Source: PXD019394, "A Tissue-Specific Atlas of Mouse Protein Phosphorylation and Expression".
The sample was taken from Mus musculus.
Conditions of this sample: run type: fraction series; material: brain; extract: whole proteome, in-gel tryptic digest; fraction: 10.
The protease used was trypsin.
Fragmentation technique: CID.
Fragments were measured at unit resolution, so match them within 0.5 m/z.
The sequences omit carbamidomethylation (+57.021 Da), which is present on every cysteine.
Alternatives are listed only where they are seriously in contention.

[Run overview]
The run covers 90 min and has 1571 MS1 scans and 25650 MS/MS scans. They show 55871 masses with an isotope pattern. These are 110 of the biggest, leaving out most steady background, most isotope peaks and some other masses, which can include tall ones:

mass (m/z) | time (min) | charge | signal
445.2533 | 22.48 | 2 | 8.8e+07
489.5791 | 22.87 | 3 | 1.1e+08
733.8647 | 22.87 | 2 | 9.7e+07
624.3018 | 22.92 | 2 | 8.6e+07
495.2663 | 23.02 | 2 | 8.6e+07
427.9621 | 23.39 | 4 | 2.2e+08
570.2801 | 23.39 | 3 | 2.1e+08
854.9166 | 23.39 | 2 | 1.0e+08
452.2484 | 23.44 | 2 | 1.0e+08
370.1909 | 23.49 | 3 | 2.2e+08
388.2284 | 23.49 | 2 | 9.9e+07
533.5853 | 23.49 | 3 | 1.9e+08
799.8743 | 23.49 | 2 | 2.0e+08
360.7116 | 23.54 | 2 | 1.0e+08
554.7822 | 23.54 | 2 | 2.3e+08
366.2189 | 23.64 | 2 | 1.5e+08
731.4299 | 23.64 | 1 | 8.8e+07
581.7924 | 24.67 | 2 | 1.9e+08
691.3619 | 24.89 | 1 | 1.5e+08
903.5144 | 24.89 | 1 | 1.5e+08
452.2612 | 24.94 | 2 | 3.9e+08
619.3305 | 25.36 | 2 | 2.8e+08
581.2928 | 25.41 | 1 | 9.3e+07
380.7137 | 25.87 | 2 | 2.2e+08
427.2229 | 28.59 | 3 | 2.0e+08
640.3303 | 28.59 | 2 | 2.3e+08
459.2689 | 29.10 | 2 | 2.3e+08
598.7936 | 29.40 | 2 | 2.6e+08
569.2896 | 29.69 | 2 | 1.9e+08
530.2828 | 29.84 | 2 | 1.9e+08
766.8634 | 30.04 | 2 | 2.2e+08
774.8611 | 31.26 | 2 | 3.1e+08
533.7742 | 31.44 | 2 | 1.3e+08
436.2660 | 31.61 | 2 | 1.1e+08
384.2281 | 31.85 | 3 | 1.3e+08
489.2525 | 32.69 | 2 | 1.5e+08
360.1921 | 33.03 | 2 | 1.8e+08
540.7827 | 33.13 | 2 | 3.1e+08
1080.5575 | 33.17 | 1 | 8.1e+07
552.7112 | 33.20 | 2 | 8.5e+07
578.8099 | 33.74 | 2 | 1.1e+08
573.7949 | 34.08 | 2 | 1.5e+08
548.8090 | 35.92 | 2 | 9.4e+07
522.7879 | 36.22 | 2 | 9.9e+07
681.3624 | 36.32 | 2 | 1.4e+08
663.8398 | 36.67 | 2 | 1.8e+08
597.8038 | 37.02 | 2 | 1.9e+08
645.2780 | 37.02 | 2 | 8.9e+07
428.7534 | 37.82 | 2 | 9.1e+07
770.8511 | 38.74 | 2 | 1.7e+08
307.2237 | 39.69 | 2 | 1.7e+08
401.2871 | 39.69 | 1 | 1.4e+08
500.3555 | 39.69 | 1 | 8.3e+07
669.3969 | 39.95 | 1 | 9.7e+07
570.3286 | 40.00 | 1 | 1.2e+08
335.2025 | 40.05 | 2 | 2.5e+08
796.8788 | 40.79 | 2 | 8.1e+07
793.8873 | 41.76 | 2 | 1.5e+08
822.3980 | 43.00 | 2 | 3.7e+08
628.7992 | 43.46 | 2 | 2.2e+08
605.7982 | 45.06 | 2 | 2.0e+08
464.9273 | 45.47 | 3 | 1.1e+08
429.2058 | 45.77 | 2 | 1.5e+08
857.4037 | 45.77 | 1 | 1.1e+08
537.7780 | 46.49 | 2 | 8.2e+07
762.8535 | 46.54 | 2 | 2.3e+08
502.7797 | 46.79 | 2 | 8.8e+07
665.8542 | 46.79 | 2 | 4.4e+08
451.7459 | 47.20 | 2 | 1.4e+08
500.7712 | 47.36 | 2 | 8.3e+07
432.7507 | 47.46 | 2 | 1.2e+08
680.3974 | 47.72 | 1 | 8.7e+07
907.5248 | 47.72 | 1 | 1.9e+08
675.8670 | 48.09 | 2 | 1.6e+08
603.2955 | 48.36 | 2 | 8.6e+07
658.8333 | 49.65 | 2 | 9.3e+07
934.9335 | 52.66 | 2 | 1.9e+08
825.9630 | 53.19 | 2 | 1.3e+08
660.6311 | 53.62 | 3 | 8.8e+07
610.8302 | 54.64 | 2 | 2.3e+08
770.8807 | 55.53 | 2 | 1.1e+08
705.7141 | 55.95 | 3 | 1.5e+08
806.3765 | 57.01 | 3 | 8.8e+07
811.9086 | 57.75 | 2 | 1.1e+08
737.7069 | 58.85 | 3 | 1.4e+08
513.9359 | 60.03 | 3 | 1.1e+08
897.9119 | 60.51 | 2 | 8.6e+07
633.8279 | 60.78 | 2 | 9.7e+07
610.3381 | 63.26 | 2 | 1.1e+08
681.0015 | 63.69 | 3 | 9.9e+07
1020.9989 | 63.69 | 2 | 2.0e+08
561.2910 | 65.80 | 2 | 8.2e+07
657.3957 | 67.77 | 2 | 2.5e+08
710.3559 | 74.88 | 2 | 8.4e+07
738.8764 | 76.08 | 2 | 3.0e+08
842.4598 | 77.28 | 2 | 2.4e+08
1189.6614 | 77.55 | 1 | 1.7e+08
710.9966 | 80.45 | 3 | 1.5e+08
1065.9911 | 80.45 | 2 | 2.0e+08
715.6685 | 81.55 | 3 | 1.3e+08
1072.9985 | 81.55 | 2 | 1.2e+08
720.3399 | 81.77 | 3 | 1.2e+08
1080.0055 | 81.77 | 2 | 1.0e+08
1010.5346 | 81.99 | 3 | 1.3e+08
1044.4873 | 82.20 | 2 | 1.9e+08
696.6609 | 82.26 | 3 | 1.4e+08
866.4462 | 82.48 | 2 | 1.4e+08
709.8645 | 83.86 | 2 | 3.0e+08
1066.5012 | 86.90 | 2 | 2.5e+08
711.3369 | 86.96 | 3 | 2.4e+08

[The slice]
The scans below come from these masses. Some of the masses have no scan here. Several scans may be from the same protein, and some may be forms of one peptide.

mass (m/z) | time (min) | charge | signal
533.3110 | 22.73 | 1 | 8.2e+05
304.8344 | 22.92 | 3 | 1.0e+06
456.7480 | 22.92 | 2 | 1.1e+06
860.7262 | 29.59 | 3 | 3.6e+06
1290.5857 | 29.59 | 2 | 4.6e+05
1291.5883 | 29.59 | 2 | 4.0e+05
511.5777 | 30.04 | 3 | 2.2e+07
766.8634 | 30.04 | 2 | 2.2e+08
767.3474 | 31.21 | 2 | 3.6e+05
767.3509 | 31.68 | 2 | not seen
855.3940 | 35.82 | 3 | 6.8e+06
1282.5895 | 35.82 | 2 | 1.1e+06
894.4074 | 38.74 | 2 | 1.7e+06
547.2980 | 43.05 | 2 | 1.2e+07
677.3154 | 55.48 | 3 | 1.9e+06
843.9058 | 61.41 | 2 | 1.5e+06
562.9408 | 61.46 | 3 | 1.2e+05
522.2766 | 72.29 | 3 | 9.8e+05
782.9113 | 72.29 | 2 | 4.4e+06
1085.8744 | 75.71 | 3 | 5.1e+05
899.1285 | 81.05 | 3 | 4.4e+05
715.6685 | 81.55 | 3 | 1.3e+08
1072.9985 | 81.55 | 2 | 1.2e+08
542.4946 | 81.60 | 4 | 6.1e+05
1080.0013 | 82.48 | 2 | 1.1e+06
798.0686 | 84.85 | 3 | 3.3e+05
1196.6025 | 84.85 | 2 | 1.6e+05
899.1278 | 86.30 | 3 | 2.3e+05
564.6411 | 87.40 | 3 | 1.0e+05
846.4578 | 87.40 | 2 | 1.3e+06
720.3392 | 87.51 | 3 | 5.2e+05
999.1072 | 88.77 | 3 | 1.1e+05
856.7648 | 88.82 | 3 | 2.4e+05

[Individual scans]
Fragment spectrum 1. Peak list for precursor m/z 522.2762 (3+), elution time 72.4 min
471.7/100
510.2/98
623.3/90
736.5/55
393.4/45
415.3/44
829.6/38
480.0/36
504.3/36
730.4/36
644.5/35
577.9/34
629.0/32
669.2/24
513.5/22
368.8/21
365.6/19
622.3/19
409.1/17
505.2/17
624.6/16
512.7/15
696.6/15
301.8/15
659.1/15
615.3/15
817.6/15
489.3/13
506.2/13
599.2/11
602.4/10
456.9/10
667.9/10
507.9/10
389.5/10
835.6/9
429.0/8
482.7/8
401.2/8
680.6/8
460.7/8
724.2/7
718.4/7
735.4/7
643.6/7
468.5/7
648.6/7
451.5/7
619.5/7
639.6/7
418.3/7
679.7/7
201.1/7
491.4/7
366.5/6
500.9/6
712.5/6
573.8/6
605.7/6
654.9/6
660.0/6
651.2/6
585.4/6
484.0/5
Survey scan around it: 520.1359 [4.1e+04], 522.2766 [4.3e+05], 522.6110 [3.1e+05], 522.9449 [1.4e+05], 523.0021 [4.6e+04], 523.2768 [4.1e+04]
Fragment ions:
365.6  b6^2+
368.8  y6^2+
393.4  y3
415.3  b7^2+
418.3  y7^2+
471.7  b8^2+
489.3  b4
513.5  b9-H2O^2+
577.9  b10-H2O^2+
585.4  b5-NH3
602.4  b5
622.3  b11^2+
623.3  y5
712.5  b6-H2O
730.4  b6
736.5  y6
829.6  b7
835.6  y7
Putative IDs:
  VCTQLQVLTEAFR (almost certain, 99%)

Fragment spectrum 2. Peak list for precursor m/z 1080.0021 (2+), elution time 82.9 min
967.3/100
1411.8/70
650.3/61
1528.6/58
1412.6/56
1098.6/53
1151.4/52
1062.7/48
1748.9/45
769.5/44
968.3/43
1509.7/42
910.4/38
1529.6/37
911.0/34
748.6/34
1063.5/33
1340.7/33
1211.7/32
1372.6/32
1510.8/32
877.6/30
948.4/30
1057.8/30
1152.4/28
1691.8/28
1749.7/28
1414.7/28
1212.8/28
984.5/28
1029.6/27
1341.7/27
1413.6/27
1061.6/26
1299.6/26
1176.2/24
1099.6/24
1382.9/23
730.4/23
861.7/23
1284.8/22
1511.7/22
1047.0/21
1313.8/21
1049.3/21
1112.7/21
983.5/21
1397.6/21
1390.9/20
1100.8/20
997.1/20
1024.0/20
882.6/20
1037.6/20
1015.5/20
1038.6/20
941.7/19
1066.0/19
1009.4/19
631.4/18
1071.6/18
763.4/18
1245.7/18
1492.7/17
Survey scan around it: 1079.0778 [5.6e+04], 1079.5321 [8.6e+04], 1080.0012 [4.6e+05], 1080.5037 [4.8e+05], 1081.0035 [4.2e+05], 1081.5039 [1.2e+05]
Fragment ions: no assignments
Putative IDs: unassigned

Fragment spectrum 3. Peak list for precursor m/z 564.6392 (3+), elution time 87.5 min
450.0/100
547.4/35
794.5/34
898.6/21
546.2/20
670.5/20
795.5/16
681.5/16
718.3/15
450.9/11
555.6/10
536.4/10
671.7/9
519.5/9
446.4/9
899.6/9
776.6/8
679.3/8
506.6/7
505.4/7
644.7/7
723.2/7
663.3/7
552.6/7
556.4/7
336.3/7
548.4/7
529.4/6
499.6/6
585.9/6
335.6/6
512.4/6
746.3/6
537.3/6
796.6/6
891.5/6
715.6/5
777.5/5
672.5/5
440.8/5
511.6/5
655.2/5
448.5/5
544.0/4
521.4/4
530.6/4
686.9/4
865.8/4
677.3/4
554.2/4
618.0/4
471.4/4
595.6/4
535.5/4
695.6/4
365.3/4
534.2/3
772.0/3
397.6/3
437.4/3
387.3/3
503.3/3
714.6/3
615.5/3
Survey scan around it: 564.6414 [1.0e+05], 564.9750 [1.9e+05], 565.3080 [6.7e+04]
Fragment ions:
446.4  b7^2+
450.0  y8^2+
555.6  y5-H2O
670.5  y6
671.7  y6 13C
681.5  b5
718.3  y12^2+
794.5  b6
795.5  b6 13C
891.5  b7
898.6  y8
899.6  y8 13C
Putative IDs:
  EQFFEIPMPSIILK (almost certain, 99%)

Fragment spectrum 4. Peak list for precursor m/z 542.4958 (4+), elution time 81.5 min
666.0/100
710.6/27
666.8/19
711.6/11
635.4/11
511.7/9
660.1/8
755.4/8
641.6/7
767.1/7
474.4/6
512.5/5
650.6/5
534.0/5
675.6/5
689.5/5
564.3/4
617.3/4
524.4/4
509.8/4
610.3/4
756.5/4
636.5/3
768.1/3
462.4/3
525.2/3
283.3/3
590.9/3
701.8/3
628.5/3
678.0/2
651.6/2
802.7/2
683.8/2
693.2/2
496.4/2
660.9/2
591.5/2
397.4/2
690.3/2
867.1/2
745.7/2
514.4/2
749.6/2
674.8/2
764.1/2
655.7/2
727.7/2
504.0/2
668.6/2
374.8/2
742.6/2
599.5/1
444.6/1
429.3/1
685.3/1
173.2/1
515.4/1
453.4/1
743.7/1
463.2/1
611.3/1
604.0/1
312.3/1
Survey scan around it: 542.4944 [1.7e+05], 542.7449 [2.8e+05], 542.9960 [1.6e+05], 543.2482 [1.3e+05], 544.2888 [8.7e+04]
Fragment ions:
512.5  y4
564.3  b5
590.9  b11-H2O^2+
610.3  y10^2+
617.3  b6-H2O
635.4  b6
636.5  b6 13C
650.6  b12^2+
666.0  y11-H2O^2+
710.6  y12^2+
755.4  y6
756.5  y6 13C
767.1  y13^2+
Putative IDs:
  TAFDEAIAELDTLNEDSYK and a sodium ion in place of a proton (+21.982 Da), position not fixed by the fragments (highly likely, 90%)

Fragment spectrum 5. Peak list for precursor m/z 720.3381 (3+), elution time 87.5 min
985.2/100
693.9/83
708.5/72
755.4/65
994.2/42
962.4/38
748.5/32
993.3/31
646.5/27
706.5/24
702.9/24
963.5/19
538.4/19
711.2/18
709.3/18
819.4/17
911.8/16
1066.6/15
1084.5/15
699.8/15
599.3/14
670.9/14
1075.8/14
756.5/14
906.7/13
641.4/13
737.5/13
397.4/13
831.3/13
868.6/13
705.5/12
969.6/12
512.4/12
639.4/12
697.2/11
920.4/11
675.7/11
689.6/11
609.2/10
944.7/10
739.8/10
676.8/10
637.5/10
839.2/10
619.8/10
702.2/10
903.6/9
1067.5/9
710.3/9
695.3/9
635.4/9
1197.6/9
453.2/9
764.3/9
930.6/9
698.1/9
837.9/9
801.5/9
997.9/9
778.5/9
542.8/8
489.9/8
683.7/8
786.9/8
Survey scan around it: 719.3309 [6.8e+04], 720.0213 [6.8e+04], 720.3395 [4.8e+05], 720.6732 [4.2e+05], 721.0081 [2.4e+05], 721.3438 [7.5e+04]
Relative to scan 4, the neutral mass is about 7.96 Da lighter. Recurring here: that scan's b6, y4 and y6. Shifted by that mass, divided by the ion's charge: that scan's b12^2+ to 646.5, y12^2+ to 706.5.
Fragment ions:
397.4  y3
512.4  y4
538.4  b10^2+
542.8  y9^2+
599.3  y10^2+
635.4  b6
641.4  y5
646.5  b12^2+
670.9  y11^2+
693.9  b13-H2O^2+
702.9  b13^2+
706.5  y12^2+
748.5  b7
755.4  y6
756.5  y6 13C
801.5  b8-H2O
819.4  b8
868.6  y7
962.4  b9
963.5  b9 13C
969.6  y8
985.2  y17-H2O^2+
994.2  y17^2+
1075.8  b10
1084.5  y9
1197.6  y10
Putative IDs:
  TAFDEAIAE[Methyl]LDTLNEDSYK (highly likely, 90%)

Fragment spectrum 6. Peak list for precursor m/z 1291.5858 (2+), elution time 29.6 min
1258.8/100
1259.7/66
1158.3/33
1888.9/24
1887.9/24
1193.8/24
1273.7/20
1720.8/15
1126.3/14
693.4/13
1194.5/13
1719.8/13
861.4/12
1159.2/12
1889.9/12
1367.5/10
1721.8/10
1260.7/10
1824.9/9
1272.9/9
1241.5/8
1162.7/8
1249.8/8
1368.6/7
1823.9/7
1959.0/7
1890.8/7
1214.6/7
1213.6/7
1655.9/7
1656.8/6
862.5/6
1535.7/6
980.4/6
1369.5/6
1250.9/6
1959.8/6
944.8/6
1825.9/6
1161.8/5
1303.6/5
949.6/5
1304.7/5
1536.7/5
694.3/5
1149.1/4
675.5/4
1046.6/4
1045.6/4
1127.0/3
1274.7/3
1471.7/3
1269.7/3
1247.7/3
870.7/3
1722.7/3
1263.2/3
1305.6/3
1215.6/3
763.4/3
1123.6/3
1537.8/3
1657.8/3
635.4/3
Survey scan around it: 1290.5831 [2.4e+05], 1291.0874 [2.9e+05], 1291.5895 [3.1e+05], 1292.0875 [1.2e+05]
Fragment ions:
635.4  y5
675.5  b8-H2O
693.4  b8
694.3  b8 13C
763.4  y6
861.4  b10
949.6  y8
1045.6  b12
1123.6  y10
1149.1  y23-H2O^2+
1158.3  y23^2+
1193.8  y24^2+
1213.6  b14
1367.5  y12
1368.6  y12 13C
1535.7  y14
1536.7  y14 13C
1719.8  y16
1720.8  y16 13C
1887.9  y18
1888.9  y18 13C
1959.0  y19
Putative IDs:
  GHAPSTAAPAPSPAPM[Oxidation]SSSVQSDEER selected as M+2 (highly likely, 90%)

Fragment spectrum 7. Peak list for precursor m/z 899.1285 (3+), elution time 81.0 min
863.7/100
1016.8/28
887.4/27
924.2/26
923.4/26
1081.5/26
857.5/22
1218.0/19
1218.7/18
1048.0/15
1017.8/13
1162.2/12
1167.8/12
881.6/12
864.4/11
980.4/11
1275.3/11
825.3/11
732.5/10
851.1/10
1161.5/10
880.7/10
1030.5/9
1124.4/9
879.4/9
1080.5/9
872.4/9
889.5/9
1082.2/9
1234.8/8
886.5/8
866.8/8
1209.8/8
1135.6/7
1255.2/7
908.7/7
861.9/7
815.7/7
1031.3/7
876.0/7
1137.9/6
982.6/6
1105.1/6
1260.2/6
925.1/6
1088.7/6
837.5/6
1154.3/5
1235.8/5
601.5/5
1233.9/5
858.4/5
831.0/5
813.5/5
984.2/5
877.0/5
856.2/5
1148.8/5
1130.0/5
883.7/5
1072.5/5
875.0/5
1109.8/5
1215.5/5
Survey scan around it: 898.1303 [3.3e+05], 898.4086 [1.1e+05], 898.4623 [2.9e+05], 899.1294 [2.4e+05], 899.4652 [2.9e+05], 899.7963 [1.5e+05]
Fragment ions:
601.5  y5
732.5  y6
857.5  b8
858.4  b8 13C
982.6  b18^2+
1048.0  b19^2+
1161.5  b21^2+
1218.0  b22^2+
1234.8  b11
1235.8  b11 13C
1275.3  b23^2+ or y23-H2O^2+
Putative IDs:
  KLFVQLAGDDM[Oxidation]EVSATELMNILNK (highly likely, 90%)
  KLFVQLAGDDMEVSATELM[Oxidation]NILNK (less likely, 10%)
The peaks do not settle the modification site.

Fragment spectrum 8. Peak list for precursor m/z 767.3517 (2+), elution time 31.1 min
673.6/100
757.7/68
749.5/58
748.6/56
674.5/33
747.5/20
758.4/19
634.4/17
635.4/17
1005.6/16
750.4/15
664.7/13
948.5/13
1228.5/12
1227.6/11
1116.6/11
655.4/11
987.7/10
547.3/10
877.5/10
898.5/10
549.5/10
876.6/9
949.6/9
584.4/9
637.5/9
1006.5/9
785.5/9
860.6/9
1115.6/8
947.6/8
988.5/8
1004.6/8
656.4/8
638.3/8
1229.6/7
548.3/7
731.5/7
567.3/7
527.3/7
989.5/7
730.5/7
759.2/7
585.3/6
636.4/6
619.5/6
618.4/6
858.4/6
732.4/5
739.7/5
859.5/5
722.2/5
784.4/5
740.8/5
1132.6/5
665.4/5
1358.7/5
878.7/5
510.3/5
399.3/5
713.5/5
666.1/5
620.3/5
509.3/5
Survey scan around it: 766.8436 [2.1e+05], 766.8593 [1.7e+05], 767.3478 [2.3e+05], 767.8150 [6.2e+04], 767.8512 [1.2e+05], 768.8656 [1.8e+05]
Fragment ions:
548.3  y4
618.4  y5-NH3
635.4  y5
636.4  y5 13C
673.6  y12-H2O^2+
730.5  y6-H2O
731.5  y6-NH3
748.6  y6
758.4  parent-H2O^2+
877.5  y7
878.7  y7 13C
948.5  y8
949.6  y8 13C
1005.6  y9
1006.5  y9 13C
1115.6  y10-H2O
1116.6  y10-NH3
Putative IDs:
  AVTEQGAELSN[Deamidated]EER (highly likely, 85%)
  other (less likely, 15%)

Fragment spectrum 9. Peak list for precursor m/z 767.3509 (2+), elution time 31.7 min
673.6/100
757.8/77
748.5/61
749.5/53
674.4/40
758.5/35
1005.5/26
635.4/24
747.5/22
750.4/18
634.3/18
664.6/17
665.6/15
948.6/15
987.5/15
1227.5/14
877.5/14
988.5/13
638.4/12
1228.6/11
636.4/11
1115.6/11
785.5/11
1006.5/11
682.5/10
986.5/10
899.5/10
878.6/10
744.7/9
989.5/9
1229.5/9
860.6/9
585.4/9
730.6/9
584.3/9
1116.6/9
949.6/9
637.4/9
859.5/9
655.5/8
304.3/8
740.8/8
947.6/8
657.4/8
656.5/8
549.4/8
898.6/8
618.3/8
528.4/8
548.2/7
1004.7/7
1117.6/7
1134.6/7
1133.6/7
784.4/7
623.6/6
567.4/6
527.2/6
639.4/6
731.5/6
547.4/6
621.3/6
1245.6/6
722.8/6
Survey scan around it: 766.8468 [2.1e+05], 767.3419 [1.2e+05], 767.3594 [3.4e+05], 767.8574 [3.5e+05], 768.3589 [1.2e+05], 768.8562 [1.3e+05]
Same precursor as scan 8. Shared peaks include scan 8's y4, y5, y6, y7, y8 and y9.
Fragment ions:
304.3  y2
548.2  y4
567.4  y10^2+
618.3  y5-NH3
635.4  y5
636.4  y5 13C
657.4  b7
673.6  y12-H2O^2+
682.5  y12^2+
730.6  y6-H2O
748.5  y6
859.5  y7-H2O
860.6  y7-NH3
877.5  y7
878.6  y7 13C
899.5  b9
948.6  y8
949.6  y8 13C
986.5  b10
987.5  y9-H2O
1005.5  y9
1006.5  y9 13C
1115.6  y10-H2O
1116.6  y10-H2O 13C
1133.6  y10
1245.6  y11-NH3
Putative IDs:
  AVTEQGAELSN[Deamidated]EER (highly likely, 90%)

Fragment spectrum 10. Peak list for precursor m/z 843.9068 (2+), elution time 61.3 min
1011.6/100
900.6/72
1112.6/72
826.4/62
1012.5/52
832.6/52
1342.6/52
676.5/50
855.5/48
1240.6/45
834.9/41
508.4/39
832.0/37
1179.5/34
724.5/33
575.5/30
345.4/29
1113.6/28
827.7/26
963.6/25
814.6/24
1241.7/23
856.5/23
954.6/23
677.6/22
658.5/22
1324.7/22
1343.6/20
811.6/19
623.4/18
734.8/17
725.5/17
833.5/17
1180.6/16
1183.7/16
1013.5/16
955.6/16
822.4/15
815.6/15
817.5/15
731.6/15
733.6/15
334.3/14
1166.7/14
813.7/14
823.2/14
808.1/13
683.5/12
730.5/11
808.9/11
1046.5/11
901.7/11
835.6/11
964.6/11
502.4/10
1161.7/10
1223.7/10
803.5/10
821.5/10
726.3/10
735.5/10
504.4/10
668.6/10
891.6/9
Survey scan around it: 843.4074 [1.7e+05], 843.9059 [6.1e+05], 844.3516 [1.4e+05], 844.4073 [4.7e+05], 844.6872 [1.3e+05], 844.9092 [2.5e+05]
Fragment ions:
334.3  b3
345.4  y3
504.4  b5
508.4  y4
575.5  b6
623.4  y5
658.5  b7-H2O
676.5  b7
724.5  y6
725.5  y6 13C
733.6  b8
814.6  b9-H2O
815.6  b9-H2O 13C
832.6  b9
833.5  b9 13C
834.9  parent-H2O^2+
855.5  y7
856.5  y7 13C
954.6  y8
955.6  y8 13C
963.6  b10
964.6  b10 13C
1011.6  y9
1012.5  y9 13C
1046.5  b11-H2O
1112.6  y10
1113.6  y10 13C
1161.7  b12-H2O
1166.7  y11-NH3
1179.5  b12
1180.6  b12 13C
1183.7  y11
1223.7  y12-NH3
1240.6  y12
1241.7  y12 13C
1324.7  b13-H2O
1342.6  b13
1343.6  b13 13C
Putative IDs:
  AFDLGATGVMTDYPTK (almost certain, 99%)

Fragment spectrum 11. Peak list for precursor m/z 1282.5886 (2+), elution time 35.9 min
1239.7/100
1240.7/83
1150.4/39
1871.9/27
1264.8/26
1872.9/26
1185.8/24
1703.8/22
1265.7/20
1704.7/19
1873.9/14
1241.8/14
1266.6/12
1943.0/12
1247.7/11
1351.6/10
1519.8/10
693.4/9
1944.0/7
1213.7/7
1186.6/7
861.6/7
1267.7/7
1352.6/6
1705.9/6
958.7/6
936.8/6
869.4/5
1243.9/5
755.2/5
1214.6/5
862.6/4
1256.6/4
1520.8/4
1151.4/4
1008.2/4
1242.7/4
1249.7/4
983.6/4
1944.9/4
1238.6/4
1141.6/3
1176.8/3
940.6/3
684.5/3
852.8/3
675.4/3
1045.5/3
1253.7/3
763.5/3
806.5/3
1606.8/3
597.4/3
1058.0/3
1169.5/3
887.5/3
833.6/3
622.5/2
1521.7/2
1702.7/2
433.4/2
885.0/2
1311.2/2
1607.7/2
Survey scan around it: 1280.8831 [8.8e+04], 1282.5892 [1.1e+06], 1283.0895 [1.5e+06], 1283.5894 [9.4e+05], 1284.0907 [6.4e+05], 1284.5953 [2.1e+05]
Fragment ions:
675.4  b8-H2O
693.4  b8
763.5  y6
833.6  a10
861.6  b10
862.6  b10 13C
940.6  b11-H2O
958.7  b11
1045.5  b12
1150.4  y23^2+
1185.8  y24^2+
1213.7  b14
1214.6  b14 13C
1351.6  y12
1352.6  y12 13C
1519.8  y14
1520.8  y14 13C
1606.8  y15
1607.7  y15 13C
1702.7  b19
1703.8  y16
1704.7  y16 13C
1871.9  y18
1872.9  y18 13C
1943.0  y19
1944.0  y19 13C
Putative IDs:
  GHAPSTAAPAPSPAPMSSSVQSDEER (almost certain, 99%)

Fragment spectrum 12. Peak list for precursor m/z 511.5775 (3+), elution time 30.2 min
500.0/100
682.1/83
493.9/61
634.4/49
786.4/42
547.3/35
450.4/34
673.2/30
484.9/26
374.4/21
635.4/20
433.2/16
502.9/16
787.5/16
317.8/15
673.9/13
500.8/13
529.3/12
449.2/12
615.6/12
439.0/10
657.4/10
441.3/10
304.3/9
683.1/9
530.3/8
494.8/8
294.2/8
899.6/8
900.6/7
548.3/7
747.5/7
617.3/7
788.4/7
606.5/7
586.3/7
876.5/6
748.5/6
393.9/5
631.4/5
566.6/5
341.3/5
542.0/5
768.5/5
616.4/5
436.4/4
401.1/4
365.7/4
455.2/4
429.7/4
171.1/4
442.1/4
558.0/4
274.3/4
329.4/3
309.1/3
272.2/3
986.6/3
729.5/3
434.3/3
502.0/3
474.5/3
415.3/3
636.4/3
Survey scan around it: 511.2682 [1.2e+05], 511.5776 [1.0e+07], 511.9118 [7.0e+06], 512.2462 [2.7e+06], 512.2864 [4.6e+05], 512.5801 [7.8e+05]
Against scan 9, the neutral mass is about 0.98 Da lighter. Recurring here: scan 9's b7, b9, b10, y2 and y12^2+.
Fragment ions:
272.2  b3
274.3  y4^2+
304.3  y2
317.8  y5^2+
329.4  b7^2+
374.4  y6^2+
393.9  b8^2+
415.3  y3-H2O
433.2  y3
434.3  y3 13C
439.0  y7^2+
441.3  b9-H2O^2+
450.4  b9^2+
474.5  y8^2+
484.9  b10-H2O^2+
493.9  b10^2+
502.9  y9^2+
529.3  b5 or y4-H2O
547.3  y4
548.3  y4 13C
586.3  b6
615.6  b12^2+
616.4  y5-H2O
631.4  y11^2+
634.4  y5
635.4  y5 13C
657.4  b7
682.1  y12^2+
747.5  y6
786.4  b8
787.5  b8 13C
876.5  y7
899.6  b9
986.6  b10
Putative IDs:
  AVTEQGAELSNEER (almost certain, 99%)

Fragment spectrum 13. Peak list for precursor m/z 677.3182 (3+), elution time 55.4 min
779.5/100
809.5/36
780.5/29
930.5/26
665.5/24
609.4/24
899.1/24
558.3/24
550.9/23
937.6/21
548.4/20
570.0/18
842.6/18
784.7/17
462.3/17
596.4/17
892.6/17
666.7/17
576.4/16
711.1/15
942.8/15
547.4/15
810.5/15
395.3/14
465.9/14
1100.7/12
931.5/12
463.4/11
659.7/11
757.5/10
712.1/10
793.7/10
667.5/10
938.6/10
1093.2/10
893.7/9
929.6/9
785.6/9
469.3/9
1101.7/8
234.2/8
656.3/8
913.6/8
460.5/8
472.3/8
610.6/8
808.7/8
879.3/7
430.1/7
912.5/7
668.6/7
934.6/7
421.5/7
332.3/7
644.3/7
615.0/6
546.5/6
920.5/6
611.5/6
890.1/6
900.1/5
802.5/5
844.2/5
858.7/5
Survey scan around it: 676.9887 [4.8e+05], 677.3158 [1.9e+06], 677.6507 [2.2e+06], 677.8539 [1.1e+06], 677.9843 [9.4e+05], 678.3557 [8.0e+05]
Fragment ions:
234.2  y2
462.3  y4
465.9  b9^2+
469.3  y8^2+
472.3  b4
547.4  b10^2+
550.9  y9^2+
609.4  y5
615.0  y11^2+
656.3  b6-H2O
779.5  y14^2+
802.5  b7
809.5  y7
810.5  y7 13C
842.6  b15^2+
890.1  b16-H2O^2+
899.1  b16^2+
912.5  b9-H2O
920.5  y8-NH3
930.5  b9
931.5  b9 13C
937.6  y8
938.6  y8 13C
942.8  b17^2+ or y17-H2O^2+
1100.7  y9
1101.7  y9 13C
Putative IDs:
  QTIEN[Deamidated]SQGAYQEAFDISK (about even, 55%)
  Q[Deamidated]TIENSQGAYQEAFDISK (less likely, 20%)
  QTIENSQ[Deamidated]GAYQEAFDISK (less likely, 20%)
The peaks do not settle the modification site.

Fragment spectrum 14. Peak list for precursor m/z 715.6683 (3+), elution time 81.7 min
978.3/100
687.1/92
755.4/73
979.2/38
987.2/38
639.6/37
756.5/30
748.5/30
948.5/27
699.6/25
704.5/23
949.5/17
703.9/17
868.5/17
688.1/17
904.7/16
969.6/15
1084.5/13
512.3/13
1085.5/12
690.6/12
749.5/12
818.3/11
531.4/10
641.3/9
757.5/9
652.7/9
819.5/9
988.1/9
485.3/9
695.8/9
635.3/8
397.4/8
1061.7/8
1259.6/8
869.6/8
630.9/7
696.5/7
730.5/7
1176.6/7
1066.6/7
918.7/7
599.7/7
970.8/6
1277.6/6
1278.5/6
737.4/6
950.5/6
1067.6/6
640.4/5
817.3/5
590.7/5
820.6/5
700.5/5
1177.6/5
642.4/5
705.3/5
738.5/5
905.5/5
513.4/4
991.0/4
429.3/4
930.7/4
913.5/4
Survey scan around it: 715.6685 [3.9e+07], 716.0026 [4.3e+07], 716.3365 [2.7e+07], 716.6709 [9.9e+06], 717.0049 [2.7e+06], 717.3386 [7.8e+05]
Compared with scan 5, the neutral mass is about 14.01 Da lighter. The peaks in common include that scan's b8, y3, y4, y5, y6, y7, y8 and y9. Shifted by that mass, divided by the ion's charge: that scan's b9 to 948.5, b10 to 1061.7, b10^2+ to 531.4, b12^2+ to 639.6, b13^2+ to 695.8.
Fragment ions:
397.4  y3
485.3  y8^2+
512.3  y4
513.4  y4 13C
531.4  b10^2+
635.3  b6
639.6  b12^2+
641.3  y5
642.4  y5 13C
687.1  b13-H2O^2+
690.6  y12-H2O^2+
695.8  b13^2+
699.6  y12^2+
737.4  y6-H2O
748.5  b7
749.5  b7 13C
755.4  y6
756.5  y6 13C
819.5  b8
820.6  b8 13C
868.5  y7
869.6  y7 13C
904.7  y16-H2O^2+
913.5  y16^2+
918.7  b17^2+
948.5  b9
949.5  b9 13C
969.6  y8
987.2  y17^2+
1061.7  b10
1066.6  y9-H2O
1067.6  y9-H2O 13C
1084.5  y9
1176.6  b11
1177.6  b11 13C
1259.6  b12-H2O
1277.6  b12
1278.5  b12 13C
Putative IDs:
  TAFDEAIAELDTLNEDSYK (almost certain, 99%)

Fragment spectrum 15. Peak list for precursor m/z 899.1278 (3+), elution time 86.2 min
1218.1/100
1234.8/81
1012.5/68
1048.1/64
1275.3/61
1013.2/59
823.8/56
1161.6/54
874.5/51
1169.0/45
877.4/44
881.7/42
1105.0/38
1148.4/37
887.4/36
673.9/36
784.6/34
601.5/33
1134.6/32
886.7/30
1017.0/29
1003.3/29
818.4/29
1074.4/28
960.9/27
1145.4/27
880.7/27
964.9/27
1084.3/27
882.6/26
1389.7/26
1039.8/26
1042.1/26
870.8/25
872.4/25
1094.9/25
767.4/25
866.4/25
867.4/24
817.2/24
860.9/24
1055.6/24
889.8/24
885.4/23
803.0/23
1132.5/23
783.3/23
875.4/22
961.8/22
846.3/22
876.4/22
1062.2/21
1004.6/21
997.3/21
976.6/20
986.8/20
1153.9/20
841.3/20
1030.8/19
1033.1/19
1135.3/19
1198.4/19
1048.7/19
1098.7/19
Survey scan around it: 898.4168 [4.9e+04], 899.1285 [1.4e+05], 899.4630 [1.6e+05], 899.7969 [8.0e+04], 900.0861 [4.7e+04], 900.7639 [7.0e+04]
Same precursor as scan 7, but 5 min later. A modification may sit on another residue here, which would move the fragments between the two sites. Recurring here: that scan's b19^2+, b21^2+, b22^2+ and y5.
Fragment ions:
601.5  y5
767.4  b14^2+
803.0  b15^2+
1048.1  b19^2+
1105.0  b20^2+ or y20^2+
1153.9  y21^2+
1161.6  b21^2+
1218.1  b22^2+
1275.3  b23^2+
Putative IDs:
  KLFVQLAGDDMEVSATELM[Oxidation]NILNK (highly likely, 85%)
  other (less likely, 15%)

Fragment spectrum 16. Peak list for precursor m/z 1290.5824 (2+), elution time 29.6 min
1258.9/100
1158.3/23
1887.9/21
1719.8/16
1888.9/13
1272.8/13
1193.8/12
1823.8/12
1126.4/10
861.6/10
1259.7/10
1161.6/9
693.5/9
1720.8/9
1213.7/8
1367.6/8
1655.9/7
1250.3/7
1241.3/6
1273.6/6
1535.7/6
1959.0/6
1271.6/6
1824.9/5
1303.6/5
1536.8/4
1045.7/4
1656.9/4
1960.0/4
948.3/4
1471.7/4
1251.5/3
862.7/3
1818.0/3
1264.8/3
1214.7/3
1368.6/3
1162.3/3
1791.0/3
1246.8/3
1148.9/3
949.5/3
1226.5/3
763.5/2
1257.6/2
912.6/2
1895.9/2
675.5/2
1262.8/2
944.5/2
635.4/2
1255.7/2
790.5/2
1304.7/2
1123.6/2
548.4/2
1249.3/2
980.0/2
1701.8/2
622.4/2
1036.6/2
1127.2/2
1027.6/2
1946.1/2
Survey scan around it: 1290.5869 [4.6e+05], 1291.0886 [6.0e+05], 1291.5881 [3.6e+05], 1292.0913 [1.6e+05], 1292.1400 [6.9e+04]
Against scan 11, the neutral mass is about 15.99 Da heavier. The peaks in common include that scan's b8, b10, b12, b14 and y6. Moved by the same mass: that scan's y12 to 1367.6, y14 to 1535.7, y16 to 1719.8, y18 to 1887.9, y19 to 1959.0.
Fragment ions:
548.4  y4
622.4  b7
635.4  y5
675.5  b8-H2O
693.5  b8
763.5  y6
790.5  b9
861.6  b10
862.7  b10 13C
944.5  y18^2+
949.5  y8
1027.6  b12-H2O
1036.6  y9
1045.7  b12
1123.6  y10
1158.3  y23^2+
1193.8  y24^2+
1213.7  b14
1214.7  b14 13C
1367.6  y12
1368.6  y12 13C
1535.7  y14
1536.8  y14 13C
1719.8  y16
1720.8  y16 13C
1818.0  b20
1887.9  y18
1888.9  y18 13C
1946.1  b21
1959.0  y19
1960.0  y19 13C
Putative IDs:
  GHAPSTAAPAPSPAPM[Oxidation]SSSVQSDEER (almost certain, 99%)

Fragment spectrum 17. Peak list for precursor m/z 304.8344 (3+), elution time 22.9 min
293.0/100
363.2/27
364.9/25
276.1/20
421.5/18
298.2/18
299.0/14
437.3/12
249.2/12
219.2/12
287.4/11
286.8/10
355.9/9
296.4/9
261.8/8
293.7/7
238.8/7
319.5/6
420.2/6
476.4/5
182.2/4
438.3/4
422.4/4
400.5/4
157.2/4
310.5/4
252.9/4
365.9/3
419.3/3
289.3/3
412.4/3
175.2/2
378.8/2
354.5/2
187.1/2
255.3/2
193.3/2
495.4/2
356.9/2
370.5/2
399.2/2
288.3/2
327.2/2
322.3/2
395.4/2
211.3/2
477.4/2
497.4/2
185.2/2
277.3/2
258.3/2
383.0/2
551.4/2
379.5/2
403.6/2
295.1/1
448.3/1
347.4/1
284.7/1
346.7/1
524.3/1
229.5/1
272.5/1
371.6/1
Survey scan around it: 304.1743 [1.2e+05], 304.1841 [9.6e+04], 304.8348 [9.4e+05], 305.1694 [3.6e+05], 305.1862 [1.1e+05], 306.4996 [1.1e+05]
Fragment ions:
175.2  y1
219.2  b4^2+
238.8  y4^2+
276.1  y2 or b5^2+
287.4  y5-H2O^2+
296.4  y5^2+
355.9  y6-H2O^2+
363.2  y3
364.9  y6^2+
421.5  y7^2+
437.3  b4
438.3  b4 13C
476.4  y4
477.4  y4 13C
Putative IDs:
  AIHDLSTR (almost certain, 99%)

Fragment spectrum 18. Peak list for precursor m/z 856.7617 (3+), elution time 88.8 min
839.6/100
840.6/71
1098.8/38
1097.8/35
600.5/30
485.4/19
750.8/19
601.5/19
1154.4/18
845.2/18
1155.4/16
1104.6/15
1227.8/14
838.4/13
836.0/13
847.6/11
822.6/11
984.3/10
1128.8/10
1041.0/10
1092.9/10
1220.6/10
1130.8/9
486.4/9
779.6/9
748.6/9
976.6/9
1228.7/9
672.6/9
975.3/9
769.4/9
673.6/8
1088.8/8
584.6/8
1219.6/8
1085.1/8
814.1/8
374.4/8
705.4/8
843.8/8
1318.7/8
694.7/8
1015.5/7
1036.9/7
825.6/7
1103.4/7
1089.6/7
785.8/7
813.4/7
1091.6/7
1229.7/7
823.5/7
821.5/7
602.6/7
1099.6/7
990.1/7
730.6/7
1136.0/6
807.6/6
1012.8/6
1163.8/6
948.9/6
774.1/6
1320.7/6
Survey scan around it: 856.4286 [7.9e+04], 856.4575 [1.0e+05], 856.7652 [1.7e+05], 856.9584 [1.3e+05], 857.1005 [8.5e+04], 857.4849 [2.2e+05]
Fragment ions:
374.4  y3
672.6  b6
748.6  y6
845.2  b16-H2O^2+
984.3  y18^2+ or b18^2+
1041.0  b19^2+ or y19^2+
1088.8  b20-H2O^2+
1091.6  y9
1097.8  b20^2+
1104.6  y20^2+
1154.4  y21^2+ or b21^2+
1219.6  b11
1227.8  y22^2+
1318.7  b12
Putative IDs:
  LFVQLAGDDMEVSATELM[Oxidation]NILNK selected as M+1 (more likely than not, 65%)
  LFVQLAGDDMEVSATELM[Oxidation]N[Deamidated]ILNK (less likely, 10%)
  other (less likely, 25%)

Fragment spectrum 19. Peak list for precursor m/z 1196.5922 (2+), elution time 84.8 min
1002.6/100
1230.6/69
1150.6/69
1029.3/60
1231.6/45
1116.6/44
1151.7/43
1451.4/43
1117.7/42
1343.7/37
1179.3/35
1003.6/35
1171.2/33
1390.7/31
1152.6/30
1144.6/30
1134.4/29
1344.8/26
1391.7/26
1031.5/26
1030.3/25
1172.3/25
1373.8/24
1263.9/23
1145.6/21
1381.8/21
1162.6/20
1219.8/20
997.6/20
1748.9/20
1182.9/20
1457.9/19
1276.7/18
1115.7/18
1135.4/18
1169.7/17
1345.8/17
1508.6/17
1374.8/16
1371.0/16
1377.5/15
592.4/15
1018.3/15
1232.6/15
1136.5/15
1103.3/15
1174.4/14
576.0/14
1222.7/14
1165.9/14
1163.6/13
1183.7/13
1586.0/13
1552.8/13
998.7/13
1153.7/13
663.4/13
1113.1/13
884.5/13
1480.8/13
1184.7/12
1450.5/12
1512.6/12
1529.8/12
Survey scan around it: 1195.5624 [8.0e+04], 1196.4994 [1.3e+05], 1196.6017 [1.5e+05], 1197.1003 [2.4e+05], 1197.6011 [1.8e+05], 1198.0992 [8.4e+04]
Fragment ions:
592.4  y5
663.4  y6
1002.6  y9
1003.6  y9 13C
1031.5  b8-H2O
1116.6  y10
1144.6  b9-H2O
1145.6  b9-H2O 13C
1162.6  b9
1163.6  b9 13C
1230.6  y11
1231.6  y11 13C
1276.7  b10
1343.7  y12
1344.8  y12 13C
1390.7  b11
1391.7  b11 13C
1586.0  y14
1748.9  y15
Putative IDs:
  FSVFYYEILNNPELACTLAK (highly likely, 90%)

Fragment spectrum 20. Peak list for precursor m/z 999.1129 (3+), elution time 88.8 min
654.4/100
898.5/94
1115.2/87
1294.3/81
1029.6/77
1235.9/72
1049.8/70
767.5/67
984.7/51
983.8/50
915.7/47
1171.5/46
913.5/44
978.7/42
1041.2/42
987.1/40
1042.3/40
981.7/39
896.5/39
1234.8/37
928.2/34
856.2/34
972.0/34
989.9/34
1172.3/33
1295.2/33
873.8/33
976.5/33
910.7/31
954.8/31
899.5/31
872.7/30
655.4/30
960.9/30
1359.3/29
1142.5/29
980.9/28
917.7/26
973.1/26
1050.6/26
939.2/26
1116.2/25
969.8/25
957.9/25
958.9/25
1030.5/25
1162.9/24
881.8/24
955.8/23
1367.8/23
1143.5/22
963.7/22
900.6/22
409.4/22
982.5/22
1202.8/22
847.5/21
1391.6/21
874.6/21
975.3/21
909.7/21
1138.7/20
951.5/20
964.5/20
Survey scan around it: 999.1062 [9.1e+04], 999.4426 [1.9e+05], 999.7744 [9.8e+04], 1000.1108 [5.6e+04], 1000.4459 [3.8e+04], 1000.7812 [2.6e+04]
Fragment ions:
409.4  y3
654.4  y5
655.4  y5 13C
767.5  y6
847.5  b15^2+
881.8  y14^2+
898.5  y7
899.5  y7 13C
913.5  b8
975.3  b17-H2O^2+
1029.6  y8
1030.5  y8 13C
1049.8  b18^2+
1115.2  b19^2+
1142.5  y9
1143.5  y9 13C
1171.5  b20^2+
1235.9  y20^2+
1294.3  b22^2+
1367.8  b23^2+
Putative IDs:
  QALVNSNWSSFNDETCLMMINMFDK (highly likely, 90%)

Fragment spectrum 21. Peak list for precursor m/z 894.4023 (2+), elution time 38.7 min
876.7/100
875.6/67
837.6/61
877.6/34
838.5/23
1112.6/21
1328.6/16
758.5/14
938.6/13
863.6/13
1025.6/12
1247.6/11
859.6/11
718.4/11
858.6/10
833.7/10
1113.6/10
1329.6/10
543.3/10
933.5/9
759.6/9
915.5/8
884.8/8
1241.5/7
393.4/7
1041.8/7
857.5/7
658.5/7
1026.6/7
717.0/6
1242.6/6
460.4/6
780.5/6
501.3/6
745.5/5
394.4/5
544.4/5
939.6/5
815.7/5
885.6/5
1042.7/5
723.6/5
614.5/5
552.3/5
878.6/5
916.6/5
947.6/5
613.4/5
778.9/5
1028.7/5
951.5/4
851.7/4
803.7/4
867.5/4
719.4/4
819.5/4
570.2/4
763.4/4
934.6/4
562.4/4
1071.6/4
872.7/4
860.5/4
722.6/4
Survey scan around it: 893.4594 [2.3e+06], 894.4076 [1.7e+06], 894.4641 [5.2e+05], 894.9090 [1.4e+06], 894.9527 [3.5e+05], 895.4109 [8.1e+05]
Fragment ions:
460.4  b4
552.3  y6
658.5  b6-H2O
745.5  b7-H2O
763.4  b7
819.5  y9-H2O
837.6  y9
838.5  y9 13C
933.5  b9-H2O
938.6  y10
939.6  y10 13C
951.5  b9
1025.6  y11
1026.6  y11 13C
1112.6  y12
1113.6  y12 13C
1241.5  y13
1242.6  y13 13C
1328.6  y14
1329.6  y14 13C
Putative IDs:
  PSFQSESSTPSTGGFSGK (highly likely, 90%)

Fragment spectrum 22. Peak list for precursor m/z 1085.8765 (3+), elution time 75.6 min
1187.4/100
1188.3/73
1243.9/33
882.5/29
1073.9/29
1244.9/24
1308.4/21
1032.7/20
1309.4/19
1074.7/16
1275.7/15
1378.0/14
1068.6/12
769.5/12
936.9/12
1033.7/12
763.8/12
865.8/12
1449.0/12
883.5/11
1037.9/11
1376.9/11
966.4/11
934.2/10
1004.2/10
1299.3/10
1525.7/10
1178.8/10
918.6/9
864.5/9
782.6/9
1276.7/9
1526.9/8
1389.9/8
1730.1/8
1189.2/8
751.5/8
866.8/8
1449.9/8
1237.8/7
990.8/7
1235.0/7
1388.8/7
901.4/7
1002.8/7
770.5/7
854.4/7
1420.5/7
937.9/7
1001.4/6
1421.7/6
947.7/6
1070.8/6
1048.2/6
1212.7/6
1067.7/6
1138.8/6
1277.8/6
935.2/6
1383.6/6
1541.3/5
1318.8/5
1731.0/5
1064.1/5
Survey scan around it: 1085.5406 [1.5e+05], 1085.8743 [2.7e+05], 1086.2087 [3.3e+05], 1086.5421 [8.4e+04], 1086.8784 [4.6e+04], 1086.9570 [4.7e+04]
Fragment ions:
751.5  b8-H2O
763.8  b16^2+
769.5  b8
770.5  b8 13C
782.6  y6
864.5  b9-H2O
865.8  b18^2+
882.5  b9
883.5  b9 13C
918.6  y24^3+
934.2  b19^2+
936.9  y16^2+
990.8  b20^2+
1032.7  y8
1033.7  y8 13C
1048.2  b21^2+
1178.8  y21-H2O^2+
1187.4  y21^2+
1243.9  y22^2+
1383.6  b14
1389.9  y11
1525.7  b16
1541.3  b29^2+
Putative IDs:
  SGTIGSHELPGAFEAAGFHLN[Deamidated]EHLYSMIIR (more likely than not, 65%)
  other (less likely, 35%)

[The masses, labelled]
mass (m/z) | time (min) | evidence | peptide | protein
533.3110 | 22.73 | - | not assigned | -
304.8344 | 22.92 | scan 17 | AIHDLSTR | Tmem163
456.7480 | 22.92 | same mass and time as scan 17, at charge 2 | AIHDLSTR | Tmem163
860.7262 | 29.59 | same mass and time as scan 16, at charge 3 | GHAPSTAAPAPSPAPM[Oxidation]SSSVQSDEER | Tmem163
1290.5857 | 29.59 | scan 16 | GHAPSTAAPAPSPAPM[Oxidation]SSSVQSDEER | Tmem163
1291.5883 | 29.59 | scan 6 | GHAPSTAAPAPSPAPM[Oxidation]SSSVQSDEER selected as M+2 | Tmem163
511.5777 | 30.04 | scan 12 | AVTEQGAELSNEER | Ywhaq
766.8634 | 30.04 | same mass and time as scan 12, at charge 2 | AVTEQGAELSNEER | Ywhaq
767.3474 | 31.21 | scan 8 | AVTEQGAELSN[Deamidated]EER | Ywhaq
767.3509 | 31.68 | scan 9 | AVTEQGAELSN[Deamidated]EER | Ywhaq
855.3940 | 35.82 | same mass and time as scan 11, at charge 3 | GHAPSTAAPAPSPAPMSSSVQSDEER | Tmem163
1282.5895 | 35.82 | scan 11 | GHAPSTAAPAPSPAPMSSSVQSDEER | Tmem163
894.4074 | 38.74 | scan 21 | PSFQSESSTPSTGGFSGK | Arfgef3
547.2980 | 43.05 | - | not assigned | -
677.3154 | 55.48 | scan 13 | QTIEN[Deamidated]SQGAYQEAFDISK (site uncertain) | Ywhaq
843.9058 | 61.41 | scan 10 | AFDLGATGVMTDYPTK | Gdpd1
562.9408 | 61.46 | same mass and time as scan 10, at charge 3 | AFDLGATGVMTDYPTK | Gdpd1
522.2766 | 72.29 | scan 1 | VCTQLQVLTEAFR | Pef1
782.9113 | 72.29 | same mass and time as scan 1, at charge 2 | VCTQLQVLTEAFR | Pef1
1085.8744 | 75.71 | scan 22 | SGTIGSHELPGAFEAAGFHLN[Deamidated]EHLYSMIIR (uncertain) | Capns1, if the peptide is right
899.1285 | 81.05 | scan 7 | KLFVQLAGDDM[Oxidation]EVSATELMNILNK (site uncertain) | Capns1
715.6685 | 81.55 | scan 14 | TAFDEAIAELDTLNEDSYK | Ywhaq
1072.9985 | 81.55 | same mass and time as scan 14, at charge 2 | TAFDEAIAELDTLNEDSYK | Ywhaq
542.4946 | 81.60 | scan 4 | TAFDEAIAELDTLNEDSYK + a sodium ion in place of a proton (+21.982 Da) (site open) | Ywhaq
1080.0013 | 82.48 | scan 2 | not assigned | -
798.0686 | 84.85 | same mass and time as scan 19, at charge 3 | FSVFYYEILNNPELACTLAK | Ywhaq
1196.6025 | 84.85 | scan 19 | FSVFYYEILNNPELACTLAK | Ywhaq
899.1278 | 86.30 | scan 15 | KLFVQLAGDDMEVSATELM[Oxidation]NILNK | Capns1
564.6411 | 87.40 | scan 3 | EQFFEIPMPSIILK | Gdpd1
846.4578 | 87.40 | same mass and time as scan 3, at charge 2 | EQFFEIPMPSIILK | Gdpd1
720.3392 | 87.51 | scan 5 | TAFDEAIAE[Methyl]LDTLNEDSYK | Ywhaq
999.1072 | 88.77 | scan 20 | QALVNSNWSSFNDETCLMMINMFDK | Pef1
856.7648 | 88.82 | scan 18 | LFVQLAGDDMEVSATELM[Oxidation]NILNK selected as M+1 (uncertain) | Capns1, if the peptide is right

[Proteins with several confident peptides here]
- Scans 1 and 20: 2 peptides of Peflin (Pef1, Q8BFY6). These scans cover residues 132-156 and 237-249 of its 275 residues.
- Scans 3 and 10: 2 peptides of Lysophospholipase D GDPD1 (Gdpd1, Q9CRY7). These scans cover residues 224-237 and 289-304 of its 314 residues.
- Scans 4, 5, 8, 9, 12, 13, 14 and 19: 4 peptides of 14-3-3 protein theta (Ywhaq, P68254). These scans cover residues 28-41, 140-157 and 174-212 of its 245 residues.
- Scans 6, 11, 16 and 17: 2 peptides of Transmembrane protein 163 (Tmem163, Q8C996). These scans cover residues 24-49 and 172-179 of its 288 residues.